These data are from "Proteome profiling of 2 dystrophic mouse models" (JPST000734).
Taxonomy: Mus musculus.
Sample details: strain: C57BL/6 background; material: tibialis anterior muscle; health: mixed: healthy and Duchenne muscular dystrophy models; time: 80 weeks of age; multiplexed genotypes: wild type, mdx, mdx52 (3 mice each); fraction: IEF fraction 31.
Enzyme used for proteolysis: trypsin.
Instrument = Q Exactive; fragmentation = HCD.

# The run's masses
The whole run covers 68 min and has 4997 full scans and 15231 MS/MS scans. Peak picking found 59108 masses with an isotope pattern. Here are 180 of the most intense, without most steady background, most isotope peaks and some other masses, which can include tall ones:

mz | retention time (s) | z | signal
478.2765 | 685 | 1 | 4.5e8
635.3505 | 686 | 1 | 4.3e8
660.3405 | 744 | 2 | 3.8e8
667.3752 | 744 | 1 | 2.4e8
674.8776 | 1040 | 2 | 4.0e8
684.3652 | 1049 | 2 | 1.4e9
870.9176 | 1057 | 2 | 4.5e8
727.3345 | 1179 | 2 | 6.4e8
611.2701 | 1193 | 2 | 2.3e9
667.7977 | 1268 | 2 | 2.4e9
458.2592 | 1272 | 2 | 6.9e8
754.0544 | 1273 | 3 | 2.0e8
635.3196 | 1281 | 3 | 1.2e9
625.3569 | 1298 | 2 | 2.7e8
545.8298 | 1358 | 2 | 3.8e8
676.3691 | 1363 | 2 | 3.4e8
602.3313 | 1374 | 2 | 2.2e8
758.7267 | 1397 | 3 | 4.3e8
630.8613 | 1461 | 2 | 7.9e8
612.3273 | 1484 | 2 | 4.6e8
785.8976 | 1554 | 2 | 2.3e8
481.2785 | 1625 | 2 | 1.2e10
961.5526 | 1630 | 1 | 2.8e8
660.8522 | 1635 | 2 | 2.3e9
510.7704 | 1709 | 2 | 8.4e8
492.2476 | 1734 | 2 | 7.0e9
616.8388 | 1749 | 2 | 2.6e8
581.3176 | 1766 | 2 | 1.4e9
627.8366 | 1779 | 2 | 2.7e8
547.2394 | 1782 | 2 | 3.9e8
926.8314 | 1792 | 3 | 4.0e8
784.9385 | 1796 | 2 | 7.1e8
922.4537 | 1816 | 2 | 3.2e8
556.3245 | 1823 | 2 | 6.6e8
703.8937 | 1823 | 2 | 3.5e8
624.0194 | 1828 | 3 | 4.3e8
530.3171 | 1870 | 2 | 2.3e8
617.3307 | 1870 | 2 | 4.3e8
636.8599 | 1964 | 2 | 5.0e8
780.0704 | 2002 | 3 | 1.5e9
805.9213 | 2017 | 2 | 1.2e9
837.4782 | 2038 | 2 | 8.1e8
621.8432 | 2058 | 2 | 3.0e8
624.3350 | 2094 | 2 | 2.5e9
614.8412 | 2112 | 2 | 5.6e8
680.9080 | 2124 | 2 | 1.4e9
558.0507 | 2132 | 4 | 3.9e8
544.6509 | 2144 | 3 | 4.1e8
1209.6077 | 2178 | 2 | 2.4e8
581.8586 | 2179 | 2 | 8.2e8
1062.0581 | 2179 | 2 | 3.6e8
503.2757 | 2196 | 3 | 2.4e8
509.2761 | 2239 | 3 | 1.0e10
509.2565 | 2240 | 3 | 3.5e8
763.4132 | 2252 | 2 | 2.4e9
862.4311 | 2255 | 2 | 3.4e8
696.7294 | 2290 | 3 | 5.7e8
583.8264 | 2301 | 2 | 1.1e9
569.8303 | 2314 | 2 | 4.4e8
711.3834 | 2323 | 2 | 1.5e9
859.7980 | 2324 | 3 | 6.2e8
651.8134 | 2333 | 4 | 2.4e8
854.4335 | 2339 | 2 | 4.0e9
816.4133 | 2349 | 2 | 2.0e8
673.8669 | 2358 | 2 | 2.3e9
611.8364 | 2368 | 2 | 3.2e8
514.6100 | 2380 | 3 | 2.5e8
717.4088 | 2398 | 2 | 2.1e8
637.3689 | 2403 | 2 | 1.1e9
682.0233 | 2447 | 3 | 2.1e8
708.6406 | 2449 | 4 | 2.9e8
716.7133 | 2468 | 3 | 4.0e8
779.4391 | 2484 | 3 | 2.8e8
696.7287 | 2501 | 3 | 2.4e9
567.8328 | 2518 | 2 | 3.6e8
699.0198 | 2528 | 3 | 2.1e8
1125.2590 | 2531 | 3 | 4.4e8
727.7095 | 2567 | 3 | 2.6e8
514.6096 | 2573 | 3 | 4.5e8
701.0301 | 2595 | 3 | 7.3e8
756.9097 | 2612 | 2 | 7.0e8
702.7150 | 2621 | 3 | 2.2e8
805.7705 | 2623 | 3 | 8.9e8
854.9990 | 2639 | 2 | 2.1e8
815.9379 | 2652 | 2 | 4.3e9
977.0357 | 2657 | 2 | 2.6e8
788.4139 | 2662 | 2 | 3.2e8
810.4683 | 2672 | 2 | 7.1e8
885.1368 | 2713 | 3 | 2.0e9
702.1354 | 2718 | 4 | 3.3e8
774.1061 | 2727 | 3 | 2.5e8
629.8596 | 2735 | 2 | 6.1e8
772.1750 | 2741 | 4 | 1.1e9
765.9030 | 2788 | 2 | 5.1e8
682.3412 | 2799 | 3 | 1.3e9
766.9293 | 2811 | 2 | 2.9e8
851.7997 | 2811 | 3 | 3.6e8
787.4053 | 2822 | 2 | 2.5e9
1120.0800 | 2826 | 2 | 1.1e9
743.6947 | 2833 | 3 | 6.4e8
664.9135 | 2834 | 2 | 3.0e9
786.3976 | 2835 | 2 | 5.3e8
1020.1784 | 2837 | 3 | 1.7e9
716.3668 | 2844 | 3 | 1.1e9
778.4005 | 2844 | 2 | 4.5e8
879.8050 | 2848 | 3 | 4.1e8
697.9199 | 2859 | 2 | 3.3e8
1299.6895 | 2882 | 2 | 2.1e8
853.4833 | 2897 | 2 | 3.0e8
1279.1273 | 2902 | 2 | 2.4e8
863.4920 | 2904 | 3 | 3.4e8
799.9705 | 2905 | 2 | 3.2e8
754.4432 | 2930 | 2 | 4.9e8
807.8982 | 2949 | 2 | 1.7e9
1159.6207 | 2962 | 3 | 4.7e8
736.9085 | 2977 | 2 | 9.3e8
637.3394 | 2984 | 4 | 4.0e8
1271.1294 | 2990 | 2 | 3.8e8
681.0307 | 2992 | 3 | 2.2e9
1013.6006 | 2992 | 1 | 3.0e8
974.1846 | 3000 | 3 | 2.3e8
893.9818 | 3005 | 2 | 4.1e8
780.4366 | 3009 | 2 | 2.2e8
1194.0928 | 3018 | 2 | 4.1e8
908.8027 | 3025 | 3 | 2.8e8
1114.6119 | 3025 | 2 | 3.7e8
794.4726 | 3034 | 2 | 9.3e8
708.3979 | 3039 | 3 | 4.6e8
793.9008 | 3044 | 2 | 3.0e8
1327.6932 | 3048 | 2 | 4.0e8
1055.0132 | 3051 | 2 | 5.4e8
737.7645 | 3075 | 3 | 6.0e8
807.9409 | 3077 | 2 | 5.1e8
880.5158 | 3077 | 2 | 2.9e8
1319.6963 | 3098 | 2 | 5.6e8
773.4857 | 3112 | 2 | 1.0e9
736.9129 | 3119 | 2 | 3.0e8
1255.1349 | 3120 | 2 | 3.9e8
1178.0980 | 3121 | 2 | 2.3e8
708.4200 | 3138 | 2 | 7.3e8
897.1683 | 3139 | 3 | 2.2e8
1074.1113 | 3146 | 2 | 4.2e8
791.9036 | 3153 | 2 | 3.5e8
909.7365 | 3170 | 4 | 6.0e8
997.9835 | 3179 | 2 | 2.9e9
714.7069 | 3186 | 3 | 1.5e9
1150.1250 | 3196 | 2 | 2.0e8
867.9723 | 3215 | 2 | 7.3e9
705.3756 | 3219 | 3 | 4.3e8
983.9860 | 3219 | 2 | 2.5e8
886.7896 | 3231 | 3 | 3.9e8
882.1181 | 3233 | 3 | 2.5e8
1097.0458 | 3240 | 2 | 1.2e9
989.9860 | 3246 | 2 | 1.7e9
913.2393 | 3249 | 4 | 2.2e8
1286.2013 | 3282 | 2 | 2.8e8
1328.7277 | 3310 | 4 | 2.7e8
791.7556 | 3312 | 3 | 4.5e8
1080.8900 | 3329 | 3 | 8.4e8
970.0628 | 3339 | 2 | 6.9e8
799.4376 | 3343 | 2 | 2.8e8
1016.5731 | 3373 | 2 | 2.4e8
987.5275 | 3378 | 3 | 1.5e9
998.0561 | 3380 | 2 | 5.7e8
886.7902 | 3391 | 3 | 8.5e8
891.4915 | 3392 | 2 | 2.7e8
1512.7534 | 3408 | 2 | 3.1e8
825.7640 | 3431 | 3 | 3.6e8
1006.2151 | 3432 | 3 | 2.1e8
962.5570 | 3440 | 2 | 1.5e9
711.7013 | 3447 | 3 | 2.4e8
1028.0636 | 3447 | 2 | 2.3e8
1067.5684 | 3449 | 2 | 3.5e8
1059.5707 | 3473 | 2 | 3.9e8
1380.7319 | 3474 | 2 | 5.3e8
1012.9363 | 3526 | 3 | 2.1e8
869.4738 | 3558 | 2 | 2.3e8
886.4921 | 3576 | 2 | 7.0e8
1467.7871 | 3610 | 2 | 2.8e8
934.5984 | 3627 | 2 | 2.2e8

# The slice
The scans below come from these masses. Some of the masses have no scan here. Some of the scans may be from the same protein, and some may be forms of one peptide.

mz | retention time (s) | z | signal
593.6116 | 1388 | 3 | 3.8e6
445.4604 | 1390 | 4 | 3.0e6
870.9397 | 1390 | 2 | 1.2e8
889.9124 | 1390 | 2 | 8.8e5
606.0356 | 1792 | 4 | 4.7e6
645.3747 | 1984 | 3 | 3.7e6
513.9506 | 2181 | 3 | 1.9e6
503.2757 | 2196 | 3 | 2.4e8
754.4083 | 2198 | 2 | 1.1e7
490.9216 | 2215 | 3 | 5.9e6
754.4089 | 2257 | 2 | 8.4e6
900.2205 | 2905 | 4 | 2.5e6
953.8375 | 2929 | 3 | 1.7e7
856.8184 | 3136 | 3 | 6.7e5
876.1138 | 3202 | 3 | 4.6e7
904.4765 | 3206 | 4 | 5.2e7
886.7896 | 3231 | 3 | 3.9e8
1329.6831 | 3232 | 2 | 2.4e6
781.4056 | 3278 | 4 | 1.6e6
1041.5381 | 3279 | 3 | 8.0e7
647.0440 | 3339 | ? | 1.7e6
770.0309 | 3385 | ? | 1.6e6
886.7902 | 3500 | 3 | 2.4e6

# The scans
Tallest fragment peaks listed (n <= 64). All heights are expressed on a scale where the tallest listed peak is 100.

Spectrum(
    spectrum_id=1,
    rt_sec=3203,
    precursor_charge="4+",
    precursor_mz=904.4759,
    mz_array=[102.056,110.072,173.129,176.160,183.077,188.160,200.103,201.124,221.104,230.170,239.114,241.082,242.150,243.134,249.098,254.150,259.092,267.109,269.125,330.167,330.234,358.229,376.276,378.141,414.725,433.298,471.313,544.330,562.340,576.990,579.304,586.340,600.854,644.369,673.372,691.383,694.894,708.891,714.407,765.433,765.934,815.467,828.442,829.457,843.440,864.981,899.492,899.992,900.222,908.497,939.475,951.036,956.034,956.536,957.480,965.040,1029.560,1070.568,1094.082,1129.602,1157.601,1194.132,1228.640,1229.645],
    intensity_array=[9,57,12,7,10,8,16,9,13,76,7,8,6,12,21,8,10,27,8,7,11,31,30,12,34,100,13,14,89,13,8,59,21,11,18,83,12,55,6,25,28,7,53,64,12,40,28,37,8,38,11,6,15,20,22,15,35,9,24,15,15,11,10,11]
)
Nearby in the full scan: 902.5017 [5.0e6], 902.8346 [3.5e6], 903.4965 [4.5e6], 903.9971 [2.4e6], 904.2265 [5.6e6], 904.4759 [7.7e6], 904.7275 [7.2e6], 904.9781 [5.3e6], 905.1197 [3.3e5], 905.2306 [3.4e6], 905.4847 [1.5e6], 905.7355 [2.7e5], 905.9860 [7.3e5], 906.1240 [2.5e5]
Match: [+229.1629]-QIDQEK[+229.1629]SELQASLEEAEASLEHEEGK[+229.1629] (secure, 99%)
Source protein: Myosin-4 (Myh4, Q5SX39)
Marked peaks: 433.298 y_2, 562.340 y_3, 691.383 y_4, 230.170 whole tag, 829.457 b_10++, 586.340 b_3, 110.072 imm. H, 708.891 b_8++, 828.442 y_5, 864.981 b_11++, 908.497 b_12++, 899.992 b_12-NH3++, 1029.560 b_14++, 414.725 y_5++, 358.229 b_1, 376.276 y_1, 899.492 b_12-H2O++, 765.934 b_9++ 13C, 267.109 EH internal, 765.433 b_9++, 1094.082 b_15++, 957.480 y_6, 600.854 b_6++, 249.098 EH-H2O internal, 956.536 b_13-H2O++ 13C, 673.372 y_4-H2O, 200.103 QA internal, 1129.602 b_16++, 956.034 b_13-H2O++, 1157.601 y_8, 965.040 b_13++, 544.330 y_3-H2O, 471.313 b_2, 843.440 b_5, 173.129 SL-CO internal, 243.134 EL internal, 330.234 a_1, 939.475 y_6-H2O, 1229.645 b_18++, 644.369 b_7++, 1194.132 b_17++, 1228.640 y_9, 259.092 EE internal, 102.056 imm. E, 201.124 SL internal, 1070.568 y_7, 900.222 parent-NH3++++, 241.082 EE-H2O internal, 579.304 y_8++, 239.114 EH-CO internal, 330.167 SEL internal, 242.150 LQ internal

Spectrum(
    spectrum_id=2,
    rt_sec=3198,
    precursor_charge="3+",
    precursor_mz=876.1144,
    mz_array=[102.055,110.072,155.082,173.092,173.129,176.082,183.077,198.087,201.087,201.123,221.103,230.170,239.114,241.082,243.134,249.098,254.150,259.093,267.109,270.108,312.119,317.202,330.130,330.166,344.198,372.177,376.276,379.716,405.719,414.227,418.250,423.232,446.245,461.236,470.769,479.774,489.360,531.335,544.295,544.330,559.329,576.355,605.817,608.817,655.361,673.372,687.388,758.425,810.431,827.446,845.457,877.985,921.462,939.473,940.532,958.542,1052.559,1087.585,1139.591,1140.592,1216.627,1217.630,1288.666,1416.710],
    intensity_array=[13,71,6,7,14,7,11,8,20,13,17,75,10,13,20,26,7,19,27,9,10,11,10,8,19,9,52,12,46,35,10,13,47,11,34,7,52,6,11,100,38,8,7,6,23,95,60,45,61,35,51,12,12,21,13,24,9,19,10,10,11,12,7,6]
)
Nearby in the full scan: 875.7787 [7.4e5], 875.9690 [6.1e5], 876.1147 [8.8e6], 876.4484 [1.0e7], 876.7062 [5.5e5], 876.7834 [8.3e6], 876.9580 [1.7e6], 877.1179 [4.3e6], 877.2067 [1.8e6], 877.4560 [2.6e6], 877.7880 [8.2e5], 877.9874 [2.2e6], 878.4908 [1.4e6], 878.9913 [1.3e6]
Match: [+229.1629]-SELQASLEEAEASLEHEE[-18.0106]GK[+229.1629] (probable, 85%)
Source protein: Myosin-4 (Myh4, Q5SX39)
Marked peaks: 544.330 y_3, 673.372 y_4, 230.170 whole tag, 110.072 imm. H, 810.431 y_5, 687.388 b_4, 376.276 y_1, 845.457 b_6, 446.245 b_2, 405.719 y_5++, 758.425 b_5, 559.329 b_3, 827.446 b_6-H2O, 267.109 EH internal, 249.098 EH-H2O internal, 958.542 b_7, 655.361 y_4-H2O, 939.473 y_6, 243.134 EL internal, 201.087 EA internal, 259.093 EE internal, 1087.585 b_8, 173.129 SL-CO internal, 102.055 imm. E, 940.532 b_7-H2O, 201.123 SL internal, 241.082 EE[-18.0106] internal, 921.462 y_6-H2O, 1217.630 b_9 13C, 1216.627 b_9, 183.077 EA-H2O internal, 317.202 b_1, 461.236 y_6-H2O++, 312.119 EEA-H2O internal, 1140.592 y_8 13C, 330.130 EEA internal, 418.250 a_2, 1139.591 y_8, 239.114 EH-CO internal, 1052.559 y_7, 372.177 LEE internal, 330.166 SLE internal, 605.817 y_9++, 173.092 EA-CO internal, 1416.710 b_11, 531.335 a_3

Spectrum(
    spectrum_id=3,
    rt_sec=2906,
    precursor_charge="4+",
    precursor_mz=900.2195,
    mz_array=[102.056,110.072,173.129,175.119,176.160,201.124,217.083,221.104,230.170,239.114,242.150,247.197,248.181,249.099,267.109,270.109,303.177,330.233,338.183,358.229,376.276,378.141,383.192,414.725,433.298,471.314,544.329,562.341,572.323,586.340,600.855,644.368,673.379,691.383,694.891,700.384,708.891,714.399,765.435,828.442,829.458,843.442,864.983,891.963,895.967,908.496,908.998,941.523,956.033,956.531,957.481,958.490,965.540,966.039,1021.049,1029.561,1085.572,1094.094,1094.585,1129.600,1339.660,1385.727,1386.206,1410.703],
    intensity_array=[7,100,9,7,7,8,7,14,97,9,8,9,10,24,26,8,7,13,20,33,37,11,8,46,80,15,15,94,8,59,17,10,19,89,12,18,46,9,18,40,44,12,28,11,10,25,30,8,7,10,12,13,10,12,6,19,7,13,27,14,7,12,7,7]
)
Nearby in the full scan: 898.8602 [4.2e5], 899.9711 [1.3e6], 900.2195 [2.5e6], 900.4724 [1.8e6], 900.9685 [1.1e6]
Match: none found

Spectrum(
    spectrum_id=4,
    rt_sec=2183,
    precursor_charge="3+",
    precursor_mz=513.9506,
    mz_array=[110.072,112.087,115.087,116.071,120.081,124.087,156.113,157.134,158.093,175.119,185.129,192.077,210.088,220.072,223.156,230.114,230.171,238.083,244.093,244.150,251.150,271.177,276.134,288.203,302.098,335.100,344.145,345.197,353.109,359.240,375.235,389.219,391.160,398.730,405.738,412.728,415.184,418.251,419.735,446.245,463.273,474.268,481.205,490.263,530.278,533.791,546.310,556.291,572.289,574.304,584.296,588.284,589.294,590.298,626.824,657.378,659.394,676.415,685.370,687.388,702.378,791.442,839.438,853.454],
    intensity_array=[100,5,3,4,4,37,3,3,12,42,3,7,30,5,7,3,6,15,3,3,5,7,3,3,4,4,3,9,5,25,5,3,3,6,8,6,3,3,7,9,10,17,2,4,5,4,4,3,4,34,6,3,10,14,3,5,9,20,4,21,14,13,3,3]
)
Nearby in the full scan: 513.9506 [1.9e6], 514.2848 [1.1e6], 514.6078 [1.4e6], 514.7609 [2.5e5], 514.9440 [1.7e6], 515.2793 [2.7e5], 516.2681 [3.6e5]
Match: no confident match

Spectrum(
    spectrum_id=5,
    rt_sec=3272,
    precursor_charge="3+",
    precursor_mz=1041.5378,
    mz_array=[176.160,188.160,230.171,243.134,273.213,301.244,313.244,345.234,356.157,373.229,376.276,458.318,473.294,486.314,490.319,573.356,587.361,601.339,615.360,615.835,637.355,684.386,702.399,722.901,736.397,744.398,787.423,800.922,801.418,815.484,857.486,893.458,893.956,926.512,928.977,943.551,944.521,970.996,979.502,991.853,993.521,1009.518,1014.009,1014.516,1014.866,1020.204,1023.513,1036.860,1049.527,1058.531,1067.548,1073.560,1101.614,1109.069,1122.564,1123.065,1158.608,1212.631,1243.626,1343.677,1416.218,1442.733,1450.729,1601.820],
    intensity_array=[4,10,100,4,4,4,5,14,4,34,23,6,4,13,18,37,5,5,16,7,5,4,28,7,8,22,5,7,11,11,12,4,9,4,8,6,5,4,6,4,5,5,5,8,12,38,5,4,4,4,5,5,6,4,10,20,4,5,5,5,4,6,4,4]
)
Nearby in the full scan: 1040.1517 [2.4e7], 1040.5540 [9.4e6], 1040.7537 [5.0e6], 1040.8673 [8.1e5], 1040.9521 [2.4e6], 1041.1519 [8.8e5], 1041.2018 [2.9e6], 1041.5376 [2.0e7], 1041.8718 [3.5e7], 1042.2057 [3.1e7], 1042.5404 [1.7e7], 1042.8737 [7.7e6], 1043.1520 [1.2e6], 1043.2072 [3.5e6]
Match: [+229.1629]-E[+14.0157]LEEISERLEEAGGATSAQIEM[+15.9949]NK[+229.1629] (probable, 90%)
Source protein: Myosin-4 (Myh4, Q5SX39) (or a close relative)
Marked peaks: 230.171 whole tag, 1020.204 parent-CH4SO+++, 573.356 y_3-CH4SO, 373.229 b_1, 702.399 y_4-CH4SO, 376.276 y_1, 744.398 b_4, 1123.065 b_19++ 13C, 490.319 y_2, 615.360 b_3, 345.234 a_1, 486.314 b_2, 857.486 b_5, 815.484 y_5-CH4SO, 801.418 b_11++ 13C, 1122.564 b_19++, 736.397 b_10++, 1014.516 b_17-H2O++ 13C, 928.977 b_15++, 800.922 b_11++, 458.318 a_2, 979.502 b_16++, 1101.614 y_8-CH4SO, 1073.560 b_7, 1212.631 b_8-NH3, 1243.626 b_21++, 637.355 y_3, 944.521 b_6, 587.361 a_3, 1014.009 b_17-H2O++, 970.996 b_16-NH3++, 1049.527 b_18-H2O++, 926.512 b_6-H2O, 473.294 y_2-NH3, 893.458 b_14++, 1058.531 b_18++

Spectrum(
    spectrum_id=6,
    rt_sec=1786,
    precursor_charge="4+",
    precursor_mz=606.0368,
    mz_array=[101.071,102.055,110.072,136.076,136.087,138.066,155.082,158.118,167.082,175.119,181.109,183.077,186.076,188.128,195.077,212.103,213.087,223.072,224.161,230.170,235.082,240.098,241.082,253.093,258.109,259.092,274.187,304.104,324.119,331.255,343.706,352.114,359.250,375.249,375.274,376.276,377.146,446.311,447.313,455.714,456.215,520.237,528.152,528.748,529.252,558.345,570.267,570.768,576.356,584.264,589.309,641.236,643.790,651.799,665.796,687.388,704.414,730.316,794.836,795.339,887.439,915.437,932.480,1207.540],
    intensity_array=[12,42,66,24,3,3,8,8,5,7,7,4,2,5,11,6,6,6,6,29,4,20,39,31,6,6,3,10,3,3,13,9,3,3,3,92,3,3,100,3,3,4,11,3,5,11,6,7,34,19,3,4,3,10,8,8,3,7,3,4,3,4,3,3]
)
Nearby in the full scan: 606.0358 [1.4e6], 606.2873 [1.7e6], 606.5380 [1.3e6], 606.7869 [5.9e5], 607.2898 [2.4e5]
Match: HDC[+57.0215]DLLREQYEEEQEAK[+229.1629] (secure, 99%)
Source protein: Myosin-4 (Myh4, Q5SX39) (or a close relative)
Marked peaks: 447.313 y_2, 376.276 y_1, 110.072 imm. H, 102.055 imm. E, 241.082 EE-H2O internal, 576.356 y_3, 253.093 b_2, 230.170 whole tag, 136.076 imm. Y, 240.098 EQ-H2O internal, 584.264 b_9++, 343.706 y_4-H2O++, 101.071 imm. Q, 528.152 b_4, 558.345 y_3-H2O, 665.796 b_10++, 687.388 y_4-NH3, 730.316 b_11++, 224.161 y_2++, 259.092 EE internal, 258.109 EQ internal, 641.236 b_5, 235.082 b_2-H2O, 520.237 b_8++, 795.339 b_12++ 13C, 456.215 b_7++ 13C, 794.836 b_12++, 455.714 b_7++, 704.414 y_4, 359.250 y_1-NH3

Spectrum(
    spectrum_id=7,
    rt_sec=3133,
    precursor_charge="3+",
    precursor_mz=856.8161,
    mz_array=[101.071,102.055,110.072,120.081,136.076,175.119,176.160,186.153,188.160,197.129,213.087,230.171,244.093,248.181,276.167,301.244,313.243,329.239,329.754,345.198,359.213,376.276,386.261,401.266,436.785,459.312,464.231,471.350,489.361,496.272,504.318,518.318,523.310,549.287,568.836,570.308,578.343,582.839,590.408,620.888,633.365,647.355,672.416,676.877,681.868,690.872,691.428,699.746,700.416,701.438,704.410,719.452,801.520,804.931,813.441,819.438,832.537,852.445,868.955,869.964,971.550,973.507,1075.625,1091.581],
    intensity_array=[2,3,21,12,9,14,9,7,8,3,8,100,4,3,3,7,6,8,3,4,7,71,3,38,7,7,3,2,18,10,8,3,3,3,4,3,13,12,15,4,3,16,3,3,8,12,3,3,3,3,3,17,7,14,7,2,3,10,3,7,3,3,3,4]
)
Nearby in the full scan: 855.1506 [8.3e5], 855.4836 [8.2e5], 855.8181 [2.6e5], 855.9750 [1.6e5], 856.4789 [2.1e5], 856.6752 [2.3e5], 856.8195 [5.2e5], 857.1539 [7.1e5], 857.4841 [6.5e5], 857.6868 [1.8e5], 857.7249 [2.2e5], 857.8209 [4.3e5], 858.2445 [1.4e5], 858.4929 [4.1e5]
Match: [+229.1629]-VK[+229.1629]N[+0.9840]AYEESLDQLETLK[+229.1629] (secure, 99%)
Source protein: Myosin-4 (Myh4, Q5SX39)
Marked peaks: 230.171 whole tag, 376.276 y_1, 401.266 b_3++, 489.361 y_2, 719.452 y_4, 647.355 b_7++, 590.408 y_3, 804.931 b_10++, 690.872 b_8++, 582.839 b_6++, 136.076 imm. Y, 329.239 b_1, 681.868 b_8-H2O++, 801.520 b_3, 436.785 b_4++, 301.244 a_1, 244.093 DQ internal, 868.955 b_11++, 518.318 b_5++, 102.055 imm. E, 832.537 y_5, 701.438 y_4-H2O, 1075.625 y_7, 101.071 imm. Q, 471.350 y_2-H2O

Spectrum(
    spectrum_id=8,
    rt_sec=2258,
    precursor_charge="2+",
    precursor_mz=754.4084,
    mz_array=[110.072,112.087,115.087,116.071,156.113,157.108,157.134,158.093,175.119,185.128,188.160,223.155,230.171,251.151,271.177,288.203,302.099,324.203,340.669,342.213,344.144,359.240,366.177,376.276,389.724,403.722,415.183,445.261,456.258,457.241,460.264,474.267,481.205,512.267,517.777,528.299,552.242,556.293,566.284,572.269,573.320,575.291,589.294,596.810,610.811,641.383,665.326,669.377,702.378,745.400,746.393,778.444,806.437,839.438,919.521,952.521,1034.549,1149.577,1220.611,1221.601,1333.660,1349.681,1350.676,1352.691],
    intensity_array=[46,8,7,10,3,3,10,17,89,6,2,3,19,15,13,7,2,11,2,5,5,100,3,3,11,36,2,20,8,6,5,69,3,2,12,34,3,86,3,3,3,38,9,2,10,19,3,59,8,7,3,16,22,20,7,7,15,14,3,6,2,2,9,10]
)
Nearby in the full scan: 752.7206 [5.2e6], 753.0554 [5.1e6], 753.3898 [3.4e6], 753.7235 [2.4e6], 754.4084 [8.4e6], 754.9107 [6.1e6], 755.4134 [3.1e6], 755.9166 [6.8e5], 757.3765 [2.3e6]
Match: [+229.1629]-D[-18.0106]TQLHLDDALR (favoured, 75%); alternatively [+229.1629]-DT[-18.0106]QLHLDDALR (outside chance, 10%)
Source protein: Myosin-4 (Myh4, Q5SX39) (or a close relative)
Marked peaks (best match): 359.240 y_3, 175.119 y_1, 556.293 b_3, 474.267 y_4, 669.377 b_4, 110.072 imm. H, 575.291 b_8++, 403.722 b_5++, 528.299 a_3, 806.437 b_5, 839.438 y_7, 641.383 a_4, 230.171 whole tag, 158.093 y_1-NH3, 778.444 a_5, 1034.549 b_7, 251.151 LH internal, 1149.577 b_8, 271.177 y_2-NH3, 517.777 b_7++, 157.134 AL-CO internal, 610.811 b_9++, 589.294 y_5, 456.258 y_4-H2O, 112.087 imm. R-NH3, 702.378 y_6, 919.521 b_6, 288.203 y_2, 745.400 parent-H2O++, 952.521 y_8, 457.241 y_4-NH3, 185.128 AL internal, 342.213 y_3-NH3, 460.264 b_6++, 344.144 LDD internal, 366.177 HLD internal, 223.155 LH-CO internal, 572.269 y_5-NH3, 1220.611 b_9, 566.284 b_8-H2O++, 157.108 y_1-H2O, 481.205 HLDD internal, 302.099 DDA internal, 415.183 LDDA internal

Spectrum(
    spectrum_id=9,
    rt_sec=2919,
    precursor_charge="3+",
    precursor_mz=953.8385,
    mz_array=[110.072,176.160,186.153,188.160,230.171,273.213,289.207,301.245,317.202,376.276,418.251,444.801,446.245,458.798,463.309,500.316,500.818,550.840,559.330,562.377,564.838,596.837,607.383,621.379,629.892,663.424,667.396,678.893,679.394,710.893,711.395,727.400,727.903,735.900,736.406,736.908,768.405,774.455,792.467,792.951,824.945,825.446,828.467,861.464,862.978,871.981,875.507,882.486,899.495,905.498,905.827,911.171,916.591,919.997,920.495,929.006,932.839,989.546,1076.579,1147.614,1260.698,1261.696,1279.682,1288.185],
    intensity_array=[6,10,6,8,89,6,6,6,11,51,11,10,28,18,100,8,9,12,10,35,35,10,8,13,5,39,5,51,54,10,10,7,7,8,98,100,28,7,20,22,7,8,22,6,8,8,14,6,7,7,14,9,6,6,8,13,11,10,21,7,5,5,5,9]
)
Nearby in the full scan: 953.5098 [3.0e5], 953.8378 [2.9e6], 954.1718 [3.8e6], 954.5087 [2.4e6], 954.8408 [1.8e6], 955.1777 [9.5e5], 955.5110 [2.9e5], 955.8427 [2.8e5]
Match: [+229.1629]-SELK[+229.1629]M[+15.9949]EIDDLASNM[+15.9949]ETVSK[+229.1629] (secure, 99%)
Source protein: Myosin-4 (Myh4, Q5SX39)
Marked peaks: 463.309 y_2, 230.171 whole tag, 376.276 y_1, 663.424 y_4, 562.377 y_3, 768.405 b_9++, 446.245 b_2, 1076.579 y_8-CH4SO, 792.467 y_5, 458.798 b_4++, 875.507 y_6-CH4SO, 317.202 b_1, 418.251 a_2, 596.837 b_6++, 710.893 b_8++, 711.395 b_8++ 13C, 559.330 b_3, 989.546 y_7-CH4SO, 825.446 b_10++ 13C, 824.945 b_10++, 774.455 y_5-H2O, 1147.614 y_9-CH4SO, 289.207 a_1, 916.591 b_4, 1261.696 y_10-CH4SO 13C, 1260.698 y_10-CH4SO

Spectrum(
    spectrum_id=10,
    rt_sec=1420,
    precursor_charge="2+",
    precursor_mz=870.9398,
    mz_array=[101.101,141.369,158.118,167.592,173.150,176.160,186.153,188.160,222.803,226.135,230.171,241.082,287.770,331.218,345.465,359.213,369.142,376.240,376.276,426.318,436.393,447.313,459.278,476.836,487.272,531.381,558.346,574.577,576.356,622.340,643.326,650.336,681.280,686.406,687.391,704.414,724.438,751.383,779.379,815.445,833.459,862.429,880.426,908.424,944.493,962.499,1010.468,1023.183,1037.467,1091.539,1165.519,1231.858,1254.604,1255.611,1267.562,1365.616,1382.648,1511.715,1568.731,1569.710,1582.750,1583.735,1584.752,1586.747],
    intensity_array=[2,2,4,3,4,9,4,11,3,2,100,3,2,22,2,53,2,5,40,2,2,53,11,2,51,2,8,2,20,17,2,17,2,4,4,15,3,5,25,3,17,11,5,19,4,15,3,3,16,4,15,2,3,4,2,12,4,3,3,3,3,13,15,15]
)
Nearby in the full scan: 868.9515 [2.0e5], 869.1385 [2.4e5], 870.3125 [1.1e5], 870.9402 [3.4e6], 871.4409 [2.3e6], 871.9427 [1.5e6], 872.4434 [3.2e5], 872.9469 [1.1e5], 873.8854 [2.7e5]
Compared with scan 6, this peptide measures about 680.25 Da lighter. The peaks in common include scan 6's y_1, y_2, y_3 and y_4.
Match: [+229.1629]-EQYEEEQEAK[+229.1629] (secure, 99%)
Source protein: Myosin-4 (Myh4, Q5SX39) (or a close relative)
Marked peaks: 230.171 whole tag, 359.213 b_1, 447.313 y_2, 487.272 b_2, 376.276 y_1, 779.379 b_4, 331.218 a_1, 576.356 y_3, 908.424 b_5, 650.336 b_3, 833.459 y_5, 622.340 a_3, 1037.467 b_6, 1165.519 b_7, 704.414 y_4, 962.499 y_6, 862.429 parent-NH3++, 459.278 a_2, 558.346 y_3-H2O, 751.383 a_4, 880.426 a_5, 686.406 y_4-H2O, 687.391 y_4-NH3, 1255.611 y_8 13C, 1091.539 y_7, 944.493 y_6-H2O, 815.445 y_5-H2O, 1254.604 y_8

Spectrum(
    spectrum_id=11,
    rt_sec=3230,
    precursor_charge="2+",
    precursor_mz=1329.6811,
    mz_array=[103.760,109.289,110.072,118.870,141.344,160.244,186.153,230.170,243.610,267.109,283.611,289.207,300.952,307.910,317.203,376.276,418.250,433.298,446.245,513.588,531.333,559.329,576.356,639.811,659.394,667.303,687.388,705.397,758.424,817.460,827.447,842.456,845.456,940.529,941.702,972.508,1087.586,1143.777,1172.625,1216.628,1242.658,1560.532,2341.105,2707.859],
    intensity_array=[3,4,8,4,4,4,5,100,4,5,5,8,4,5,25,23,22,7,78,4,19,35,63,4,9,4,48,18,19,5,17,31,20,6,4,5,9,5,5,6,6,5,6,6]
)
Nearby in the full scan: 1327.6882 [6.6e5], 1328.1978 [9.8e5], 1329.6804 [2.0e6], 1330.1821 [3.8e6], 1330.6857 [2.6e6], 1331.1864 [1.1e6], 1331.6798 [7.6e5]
Against scan 2, this peptide measures about 32.03 Da heavier. Shared peaks include scan 2's b_2, b_3, b_4, b_5, b_6, b_8, b_9 and y_1. Moved by the same mass: scan 2's y_3 to 576.356, y_4 to 705.397, y_5 to 842.456.
Match: [+229.1629]-SELQASLEEAEASLEHEE[+14.0157]GK[+229.1629] (probable, 85%)
Source protein: Myosin-4 (Myh4, Q5SX39)
Marked peaks: 230.170 whole tag, 446.245 b_2, 576.356 y_3, 687.388 b_4, 559.329 b_3, 842.456 y_5, 317.203 b_1, 376.276 y_1, 418.250 a_2, 845.456 b_6, 758.424 b_5, 531.333 a_3, 705.397 y_4, 827.447 b_6-H2O, 1087.586 b_8, 659.394 a_4, 110.072 imm. H, 289.207 a_1, 433.298 y_2, 1216.628 b_9, 940.529 b_7-H2O, 1242.658 y_9, 817.460 a_6, 267.109 EH internal

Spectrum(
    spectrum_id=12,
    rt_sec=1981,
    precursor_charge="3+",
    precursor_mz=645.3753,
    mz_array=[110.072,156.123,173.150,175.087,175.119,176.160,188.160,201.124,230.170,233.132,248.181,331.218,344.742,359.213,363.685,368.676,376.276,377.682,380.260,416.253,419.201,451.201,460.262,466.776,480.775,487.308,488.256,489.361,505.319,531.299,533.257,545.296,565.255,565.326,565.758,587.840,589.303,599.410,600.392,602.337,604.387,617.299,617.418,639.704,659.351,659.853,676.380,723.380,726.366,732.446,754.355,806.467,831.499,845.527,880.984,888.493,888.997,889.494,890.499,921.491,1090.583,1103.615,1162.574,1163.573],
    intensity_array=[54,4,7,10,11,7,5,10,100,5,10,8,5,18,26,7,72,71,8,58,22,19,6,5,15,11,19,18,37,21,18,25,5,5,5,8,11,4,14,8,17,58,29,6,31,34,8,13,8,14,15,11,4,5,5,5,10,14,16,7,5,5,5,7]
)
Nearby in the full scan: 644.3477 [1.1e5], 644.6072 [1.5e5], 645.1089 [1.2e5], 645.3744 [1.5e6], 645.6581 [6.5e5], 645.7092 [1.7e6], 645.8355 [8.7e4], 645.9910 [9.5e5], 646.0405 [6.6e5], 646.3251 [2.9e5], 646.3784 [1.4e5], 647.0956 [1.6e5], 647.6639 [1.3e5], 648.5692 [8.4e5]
Match: [+229.1629]-EK[+229.1629]DEEIDQLK[+229.1629] (secure, 99%)
Source protein: Myosin-4 (Myh4, Q5SX39) (or a close relative)
Marked peaks: 230.170 whole tag, 376.276 y_1, 416.253 b_3++, 659.853 b_7++ 13C, 659.351 b_7++, 617.418 y_3, 545.296 b_5++, 359.213 b_1, 489.361 y_2, 480.775 b_4++, 732.446 y_4, 600.392 y_3-NH3, 723.380 b_8++, 331.218 a_1, 602.337 K[+229.1629]DE internal, 639.704 parent-NH3+++, 1103.615 y_7, 845.527 y_5, 831.499 b_3, 599.410 y_3-H2O

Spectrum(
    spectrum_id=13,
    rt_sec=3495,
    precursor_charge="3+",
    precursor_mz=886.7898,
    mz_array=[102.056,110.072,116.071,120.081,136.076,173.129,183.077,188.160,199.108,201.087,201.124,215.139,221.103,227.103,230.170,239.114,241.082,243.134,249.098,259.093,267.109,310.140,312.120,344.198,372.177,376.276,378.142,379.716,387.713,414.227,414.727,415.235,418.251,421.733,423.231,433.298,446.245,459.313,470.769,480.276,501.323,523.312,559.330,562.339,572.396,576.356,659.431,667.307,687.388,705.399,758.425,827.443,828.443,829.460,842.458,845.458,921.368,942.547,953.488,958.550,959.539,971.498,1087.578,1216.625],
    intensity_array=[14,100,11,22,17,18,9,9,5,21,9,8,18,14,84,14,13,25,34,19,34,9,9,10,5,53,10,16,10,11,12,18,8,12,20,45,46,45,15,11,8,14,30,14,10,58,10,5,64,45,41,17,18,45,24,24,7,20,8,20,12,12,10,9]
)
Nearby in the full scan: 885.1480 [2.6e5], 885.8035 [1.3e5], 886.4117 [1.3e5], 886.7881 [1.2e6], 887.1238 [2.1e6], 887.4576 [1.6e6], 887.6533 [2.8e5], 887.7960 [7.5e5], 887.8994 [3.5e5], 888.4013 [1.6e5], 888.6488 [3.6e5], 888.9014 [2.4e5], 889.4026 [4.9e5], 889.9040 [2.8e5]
Same neutral mass as scan 11, in a different charge state, but 4 min later. The peaks in common include that scan's b_6, b_8, b_9, y_1, y_2, y_3, y_4 and y_5.
Match: [+229.1629]-SELQASLEEAEASLEHEE[+14.0157]GK[+229.1629] (uncertain, 60%); alternatively [+229.1629]-SELQASLEEAEASLEHE[+14.0157]EGK[+229.1629] (outside chance, 30%)
Source protein: Myosin-4 (Myh4, Q5SX39)
Marked peaks (best match): 110.072 imm. H, 230.170 whole tag, 687.388 b_4, 576.356 y_3, 376.276 y_1, 446.245 b_2, 705.399 y_4, 433.298 y_2, 758.425 b_5, 267.109 EH internal, 249.098 EH-H2O internal, 559.330 b_3, 243.134 EL internal, 842.458 y_5, 845.458 b_6, 201.087 EA internal, 958.550 b_7, 259.093 EE internal, 173.129 SL-CO internal, 828.443 b_6-H2O 13C, 827.443 b_6-H2O, 102.056 imm. E, 239.114 EH-CO internal, 241.082 EE-H2O internal, 971.498 y_6, 421.733 y_5++, 1087.578 b_8, 344.198 y_4-H2O++, 1216.625 b_9, 183.077 EA-H2O internal, 201.124 SL internal, 418.251 a_2, 215.139 EL-CO internal, 953.488 y_6-H2O, 372.177 LEE internal

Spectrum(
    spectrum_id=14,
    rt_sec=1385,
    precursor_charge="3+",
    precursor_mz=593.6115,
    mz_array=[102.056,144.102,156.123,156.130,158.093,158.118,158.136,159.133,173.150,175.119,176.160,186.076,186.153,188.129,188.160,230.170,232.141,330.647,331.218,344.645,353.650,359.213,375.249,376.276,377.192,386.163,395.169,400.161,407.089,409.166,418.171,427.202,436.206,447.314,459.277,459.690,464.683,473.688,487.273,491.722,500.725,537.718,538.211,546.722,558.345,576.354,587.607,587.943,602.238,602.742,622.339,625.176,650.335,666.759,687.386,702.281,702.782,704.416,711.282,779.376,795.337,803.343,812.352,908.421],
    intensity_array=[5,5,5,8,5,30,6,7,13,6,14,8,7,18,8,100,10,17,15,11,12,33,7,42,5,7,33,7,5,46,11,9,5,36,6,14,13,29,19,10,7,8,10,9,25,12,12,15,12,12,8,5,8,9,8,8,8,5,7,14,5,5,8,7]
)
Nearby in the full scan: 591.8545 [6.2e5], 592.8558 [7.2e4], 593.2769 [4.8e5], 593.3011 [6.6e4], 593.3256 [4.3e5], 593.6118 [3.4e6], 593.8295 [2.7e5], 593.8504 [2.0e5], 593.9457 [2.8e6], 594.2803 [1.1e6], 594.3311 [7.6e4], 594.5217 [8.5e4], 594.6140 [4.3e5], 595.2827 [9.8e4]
Against scan 10, the neutral mass is about 37.95 Da heavier. The peaks in common include that scan's b_2, b_3, b_4, b_5, y_1, y_2, y_3 and y_4.
Match: [+229.1629]-EQYEEEQEAK[+229.1629] and a calcium ion in place of two protons (+37.947 Da), position not fixed by the fragments (probable, 90%)
Source protein: Myosin-4 (Myh4, Q5SX39) (or a close relative)
Marked peaks: 230.170 whole tag, 376.276 y_1, 447.314 y_2, 359.213 b_1, 558.345 y_3-H2O, 487.273 b_2, 331.218 a_1, 587.943 parent-H2O+++ 13C, 779.376 b_4, 576.354 y_3, 587.607 parent-H2O+++, 491.722 y_6-H2O++, 427.202 y_5-H2O++, 650.335 b_3, 687.386 y_4-NH3, 622.339 a_3, 500.725 y_6++, 908.421 b_5, 459.277 a_2, 102.056 imm. E, 704.416 y_4, 436.206 y_5++

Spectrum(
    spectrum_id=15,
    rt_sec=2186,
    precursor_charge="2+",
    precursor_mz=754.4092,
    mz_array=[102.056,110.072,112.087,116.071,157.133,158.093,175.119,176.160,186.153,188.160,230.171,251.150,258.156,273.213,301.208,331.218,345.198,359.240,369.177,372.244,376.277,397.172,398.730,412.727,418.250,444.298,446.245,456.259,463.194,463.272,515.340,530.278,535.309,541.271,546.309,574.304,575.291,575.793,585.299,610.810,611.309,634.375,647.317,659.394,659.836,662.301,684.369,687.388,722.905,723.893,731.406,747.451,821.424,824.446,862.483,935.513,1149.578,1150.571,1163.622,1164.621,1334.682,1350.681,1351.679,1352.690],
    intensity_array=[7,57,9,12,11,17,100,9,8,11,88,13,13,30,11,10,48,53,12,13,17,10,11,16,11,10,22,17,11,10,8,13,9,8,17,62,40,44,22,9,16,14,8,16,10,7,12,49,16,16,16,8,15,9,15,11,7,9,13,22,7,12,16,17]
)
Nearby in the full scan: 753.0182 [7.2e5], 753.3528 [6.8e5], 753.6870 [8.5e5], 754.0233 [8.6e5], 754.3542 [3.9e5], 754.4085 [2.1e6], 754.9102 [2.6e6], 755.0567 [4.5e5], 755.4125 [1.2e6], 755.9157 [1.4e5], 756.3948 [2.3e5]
Match: [+229.1629]-DTQLHLDD[-18.0106]ALR (probable, 85%)
Source protein: Myosin-4 (Myh4, Q5SX39) (or a close relative)
Marked peaks: 175.119 y_1, 230.171 whole tag, 574.304 b_3, 110.072 imm. H, 359.240 y_3, 687.388 b_4, 345.198 b_1, 575.793 b_8++ 13C, 575.291 b_8++, 446.245 b_2, 456.259 y_4, 546.309 a_3, 158.093 y_1-NH3, 659.394 a_4, 412.727 b_5++, 821.424 y_7, 1163.622 y_10, 251.150 LH internal, 684.369 y_6, 463.194 HLDD[-18.0106] internal, 418.250 a_2, 397.172 LDD[-18.0106]A internal, 824.446 b_5, 112.087 imm. R-NH3, 610.810 b_9++, 1149.578 b_8

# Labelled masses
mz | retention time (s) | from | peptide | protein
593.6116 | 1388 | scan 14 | [+229.1629]-EQYEEEQEAK[+229.1629] + a calcium ion in place of two protons (+37.947 Da) (site open) | Myh4 (or a close relative)
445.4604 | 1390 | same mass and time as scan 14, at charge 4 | [+229.1629]-EQYEEEQEAK[+229.1629] + a calcium ion in place of two protons (+37.947 Da) (site open) | Myh4 (or a close relative)
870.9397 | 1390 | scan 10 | [+229.1629]-EQYEEEQEAK[+229.1629] | Myh4 (or a close relative)
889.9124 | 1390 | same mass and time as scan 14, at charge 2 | [+229.1629]-EQYEEEQEAK[+229.1629] with a calcium ion in place of two protons (+37.947 Da) (unlocalised) | Myh4 (or a close relative)
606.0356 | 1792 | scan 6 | HDC[+57.0215]DLLREQYEEEQEAK[+229.1629] | Myh4 (or a close relative)
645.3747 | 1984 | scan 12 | [+229.1629]-EK[+229.1629]DEEIDQLK[+229.1629] | Myh4 (or a close relative)
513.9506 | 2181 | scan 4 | unknown | -
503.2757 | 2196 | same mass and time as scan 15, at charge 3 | [+229.1629]-DTQLHLDD[-18.0106]ALR | Myh4 (or a close relative)
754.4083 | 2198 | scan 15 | [+229.1629]-DTQLHLDD[-18.0106]ALR | Myh4 (or a close relative)
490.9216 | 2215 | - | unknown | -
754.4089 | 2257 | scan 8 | [+229.1629]-D[-18.0106]TQLHLDDALR (site uncertain) | Myh4 (or a close relative)
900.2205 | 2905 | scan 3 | unknown | -
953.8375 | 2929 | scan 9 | [+229.1629]-SELK[+229.1629]M[+15.9949]EIDDLASNM[+15.9949]ETVSK[+229.1629] | Myh4
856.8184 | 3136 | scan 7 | [+229.1629]-VK[+229.1629]N[+0.9840]AYEESLDQLETLK[+229.1629] | Myh4
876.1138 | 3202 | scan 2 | [+229.1629]-SELQASLEEAEASLEHEE[-18.0106]GK[+229.1629] | Myh4
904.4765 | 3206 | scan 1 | [+229.1629]-QIDQEK[+229.1629]SELQASLEEAEASLEHEEGK[+229.1629] | Myh4
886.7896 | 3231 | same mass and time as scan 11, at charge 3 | [+229.1629]-SELQASLEEAEASLEHEE[+14.0157]GK[+229.1629] | Myh4
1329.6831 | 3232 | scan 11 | [+229.1629]-SELQASLEEAEASLEHEE[+14.0157]GK[+229.1629] | Myh4
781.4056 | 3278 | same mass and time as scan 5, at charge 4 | [+229.1629]-E[+14.0157]LEEISERLEEAGGATSAQIEM[+15.9949]NK[+229.1629] | Myh4 (or a close relative)
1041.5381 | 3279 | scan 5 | [+229.1629]-E[+14.0157]LEEISERLEEAGGATSAQIEM[+15.9949]NK[+229.1629] | Myh4 (or a close relative)
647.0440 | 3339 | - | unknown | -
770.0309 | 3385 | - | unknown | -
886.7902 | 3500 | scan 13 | [+229.1629]-SELQASLEEAEASLEHEE[+14.0157]GK[+229.1629] (site uncertain) | Myh4

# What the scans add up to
- Scans 1, 2, 5, 6, 7, 8, 9, 10, 11, 12, 13, 14 and 15: 9 peptides of Myosin-4 (Myh4, Q5SX39). These scans cover residues 1146-1169, 1226-1244, 1342-1358, 1488-1503, 1536-1561, 1582-1591 and 1656-1666 of its 1939 residues. 5 of the peptides could also come from a close relative.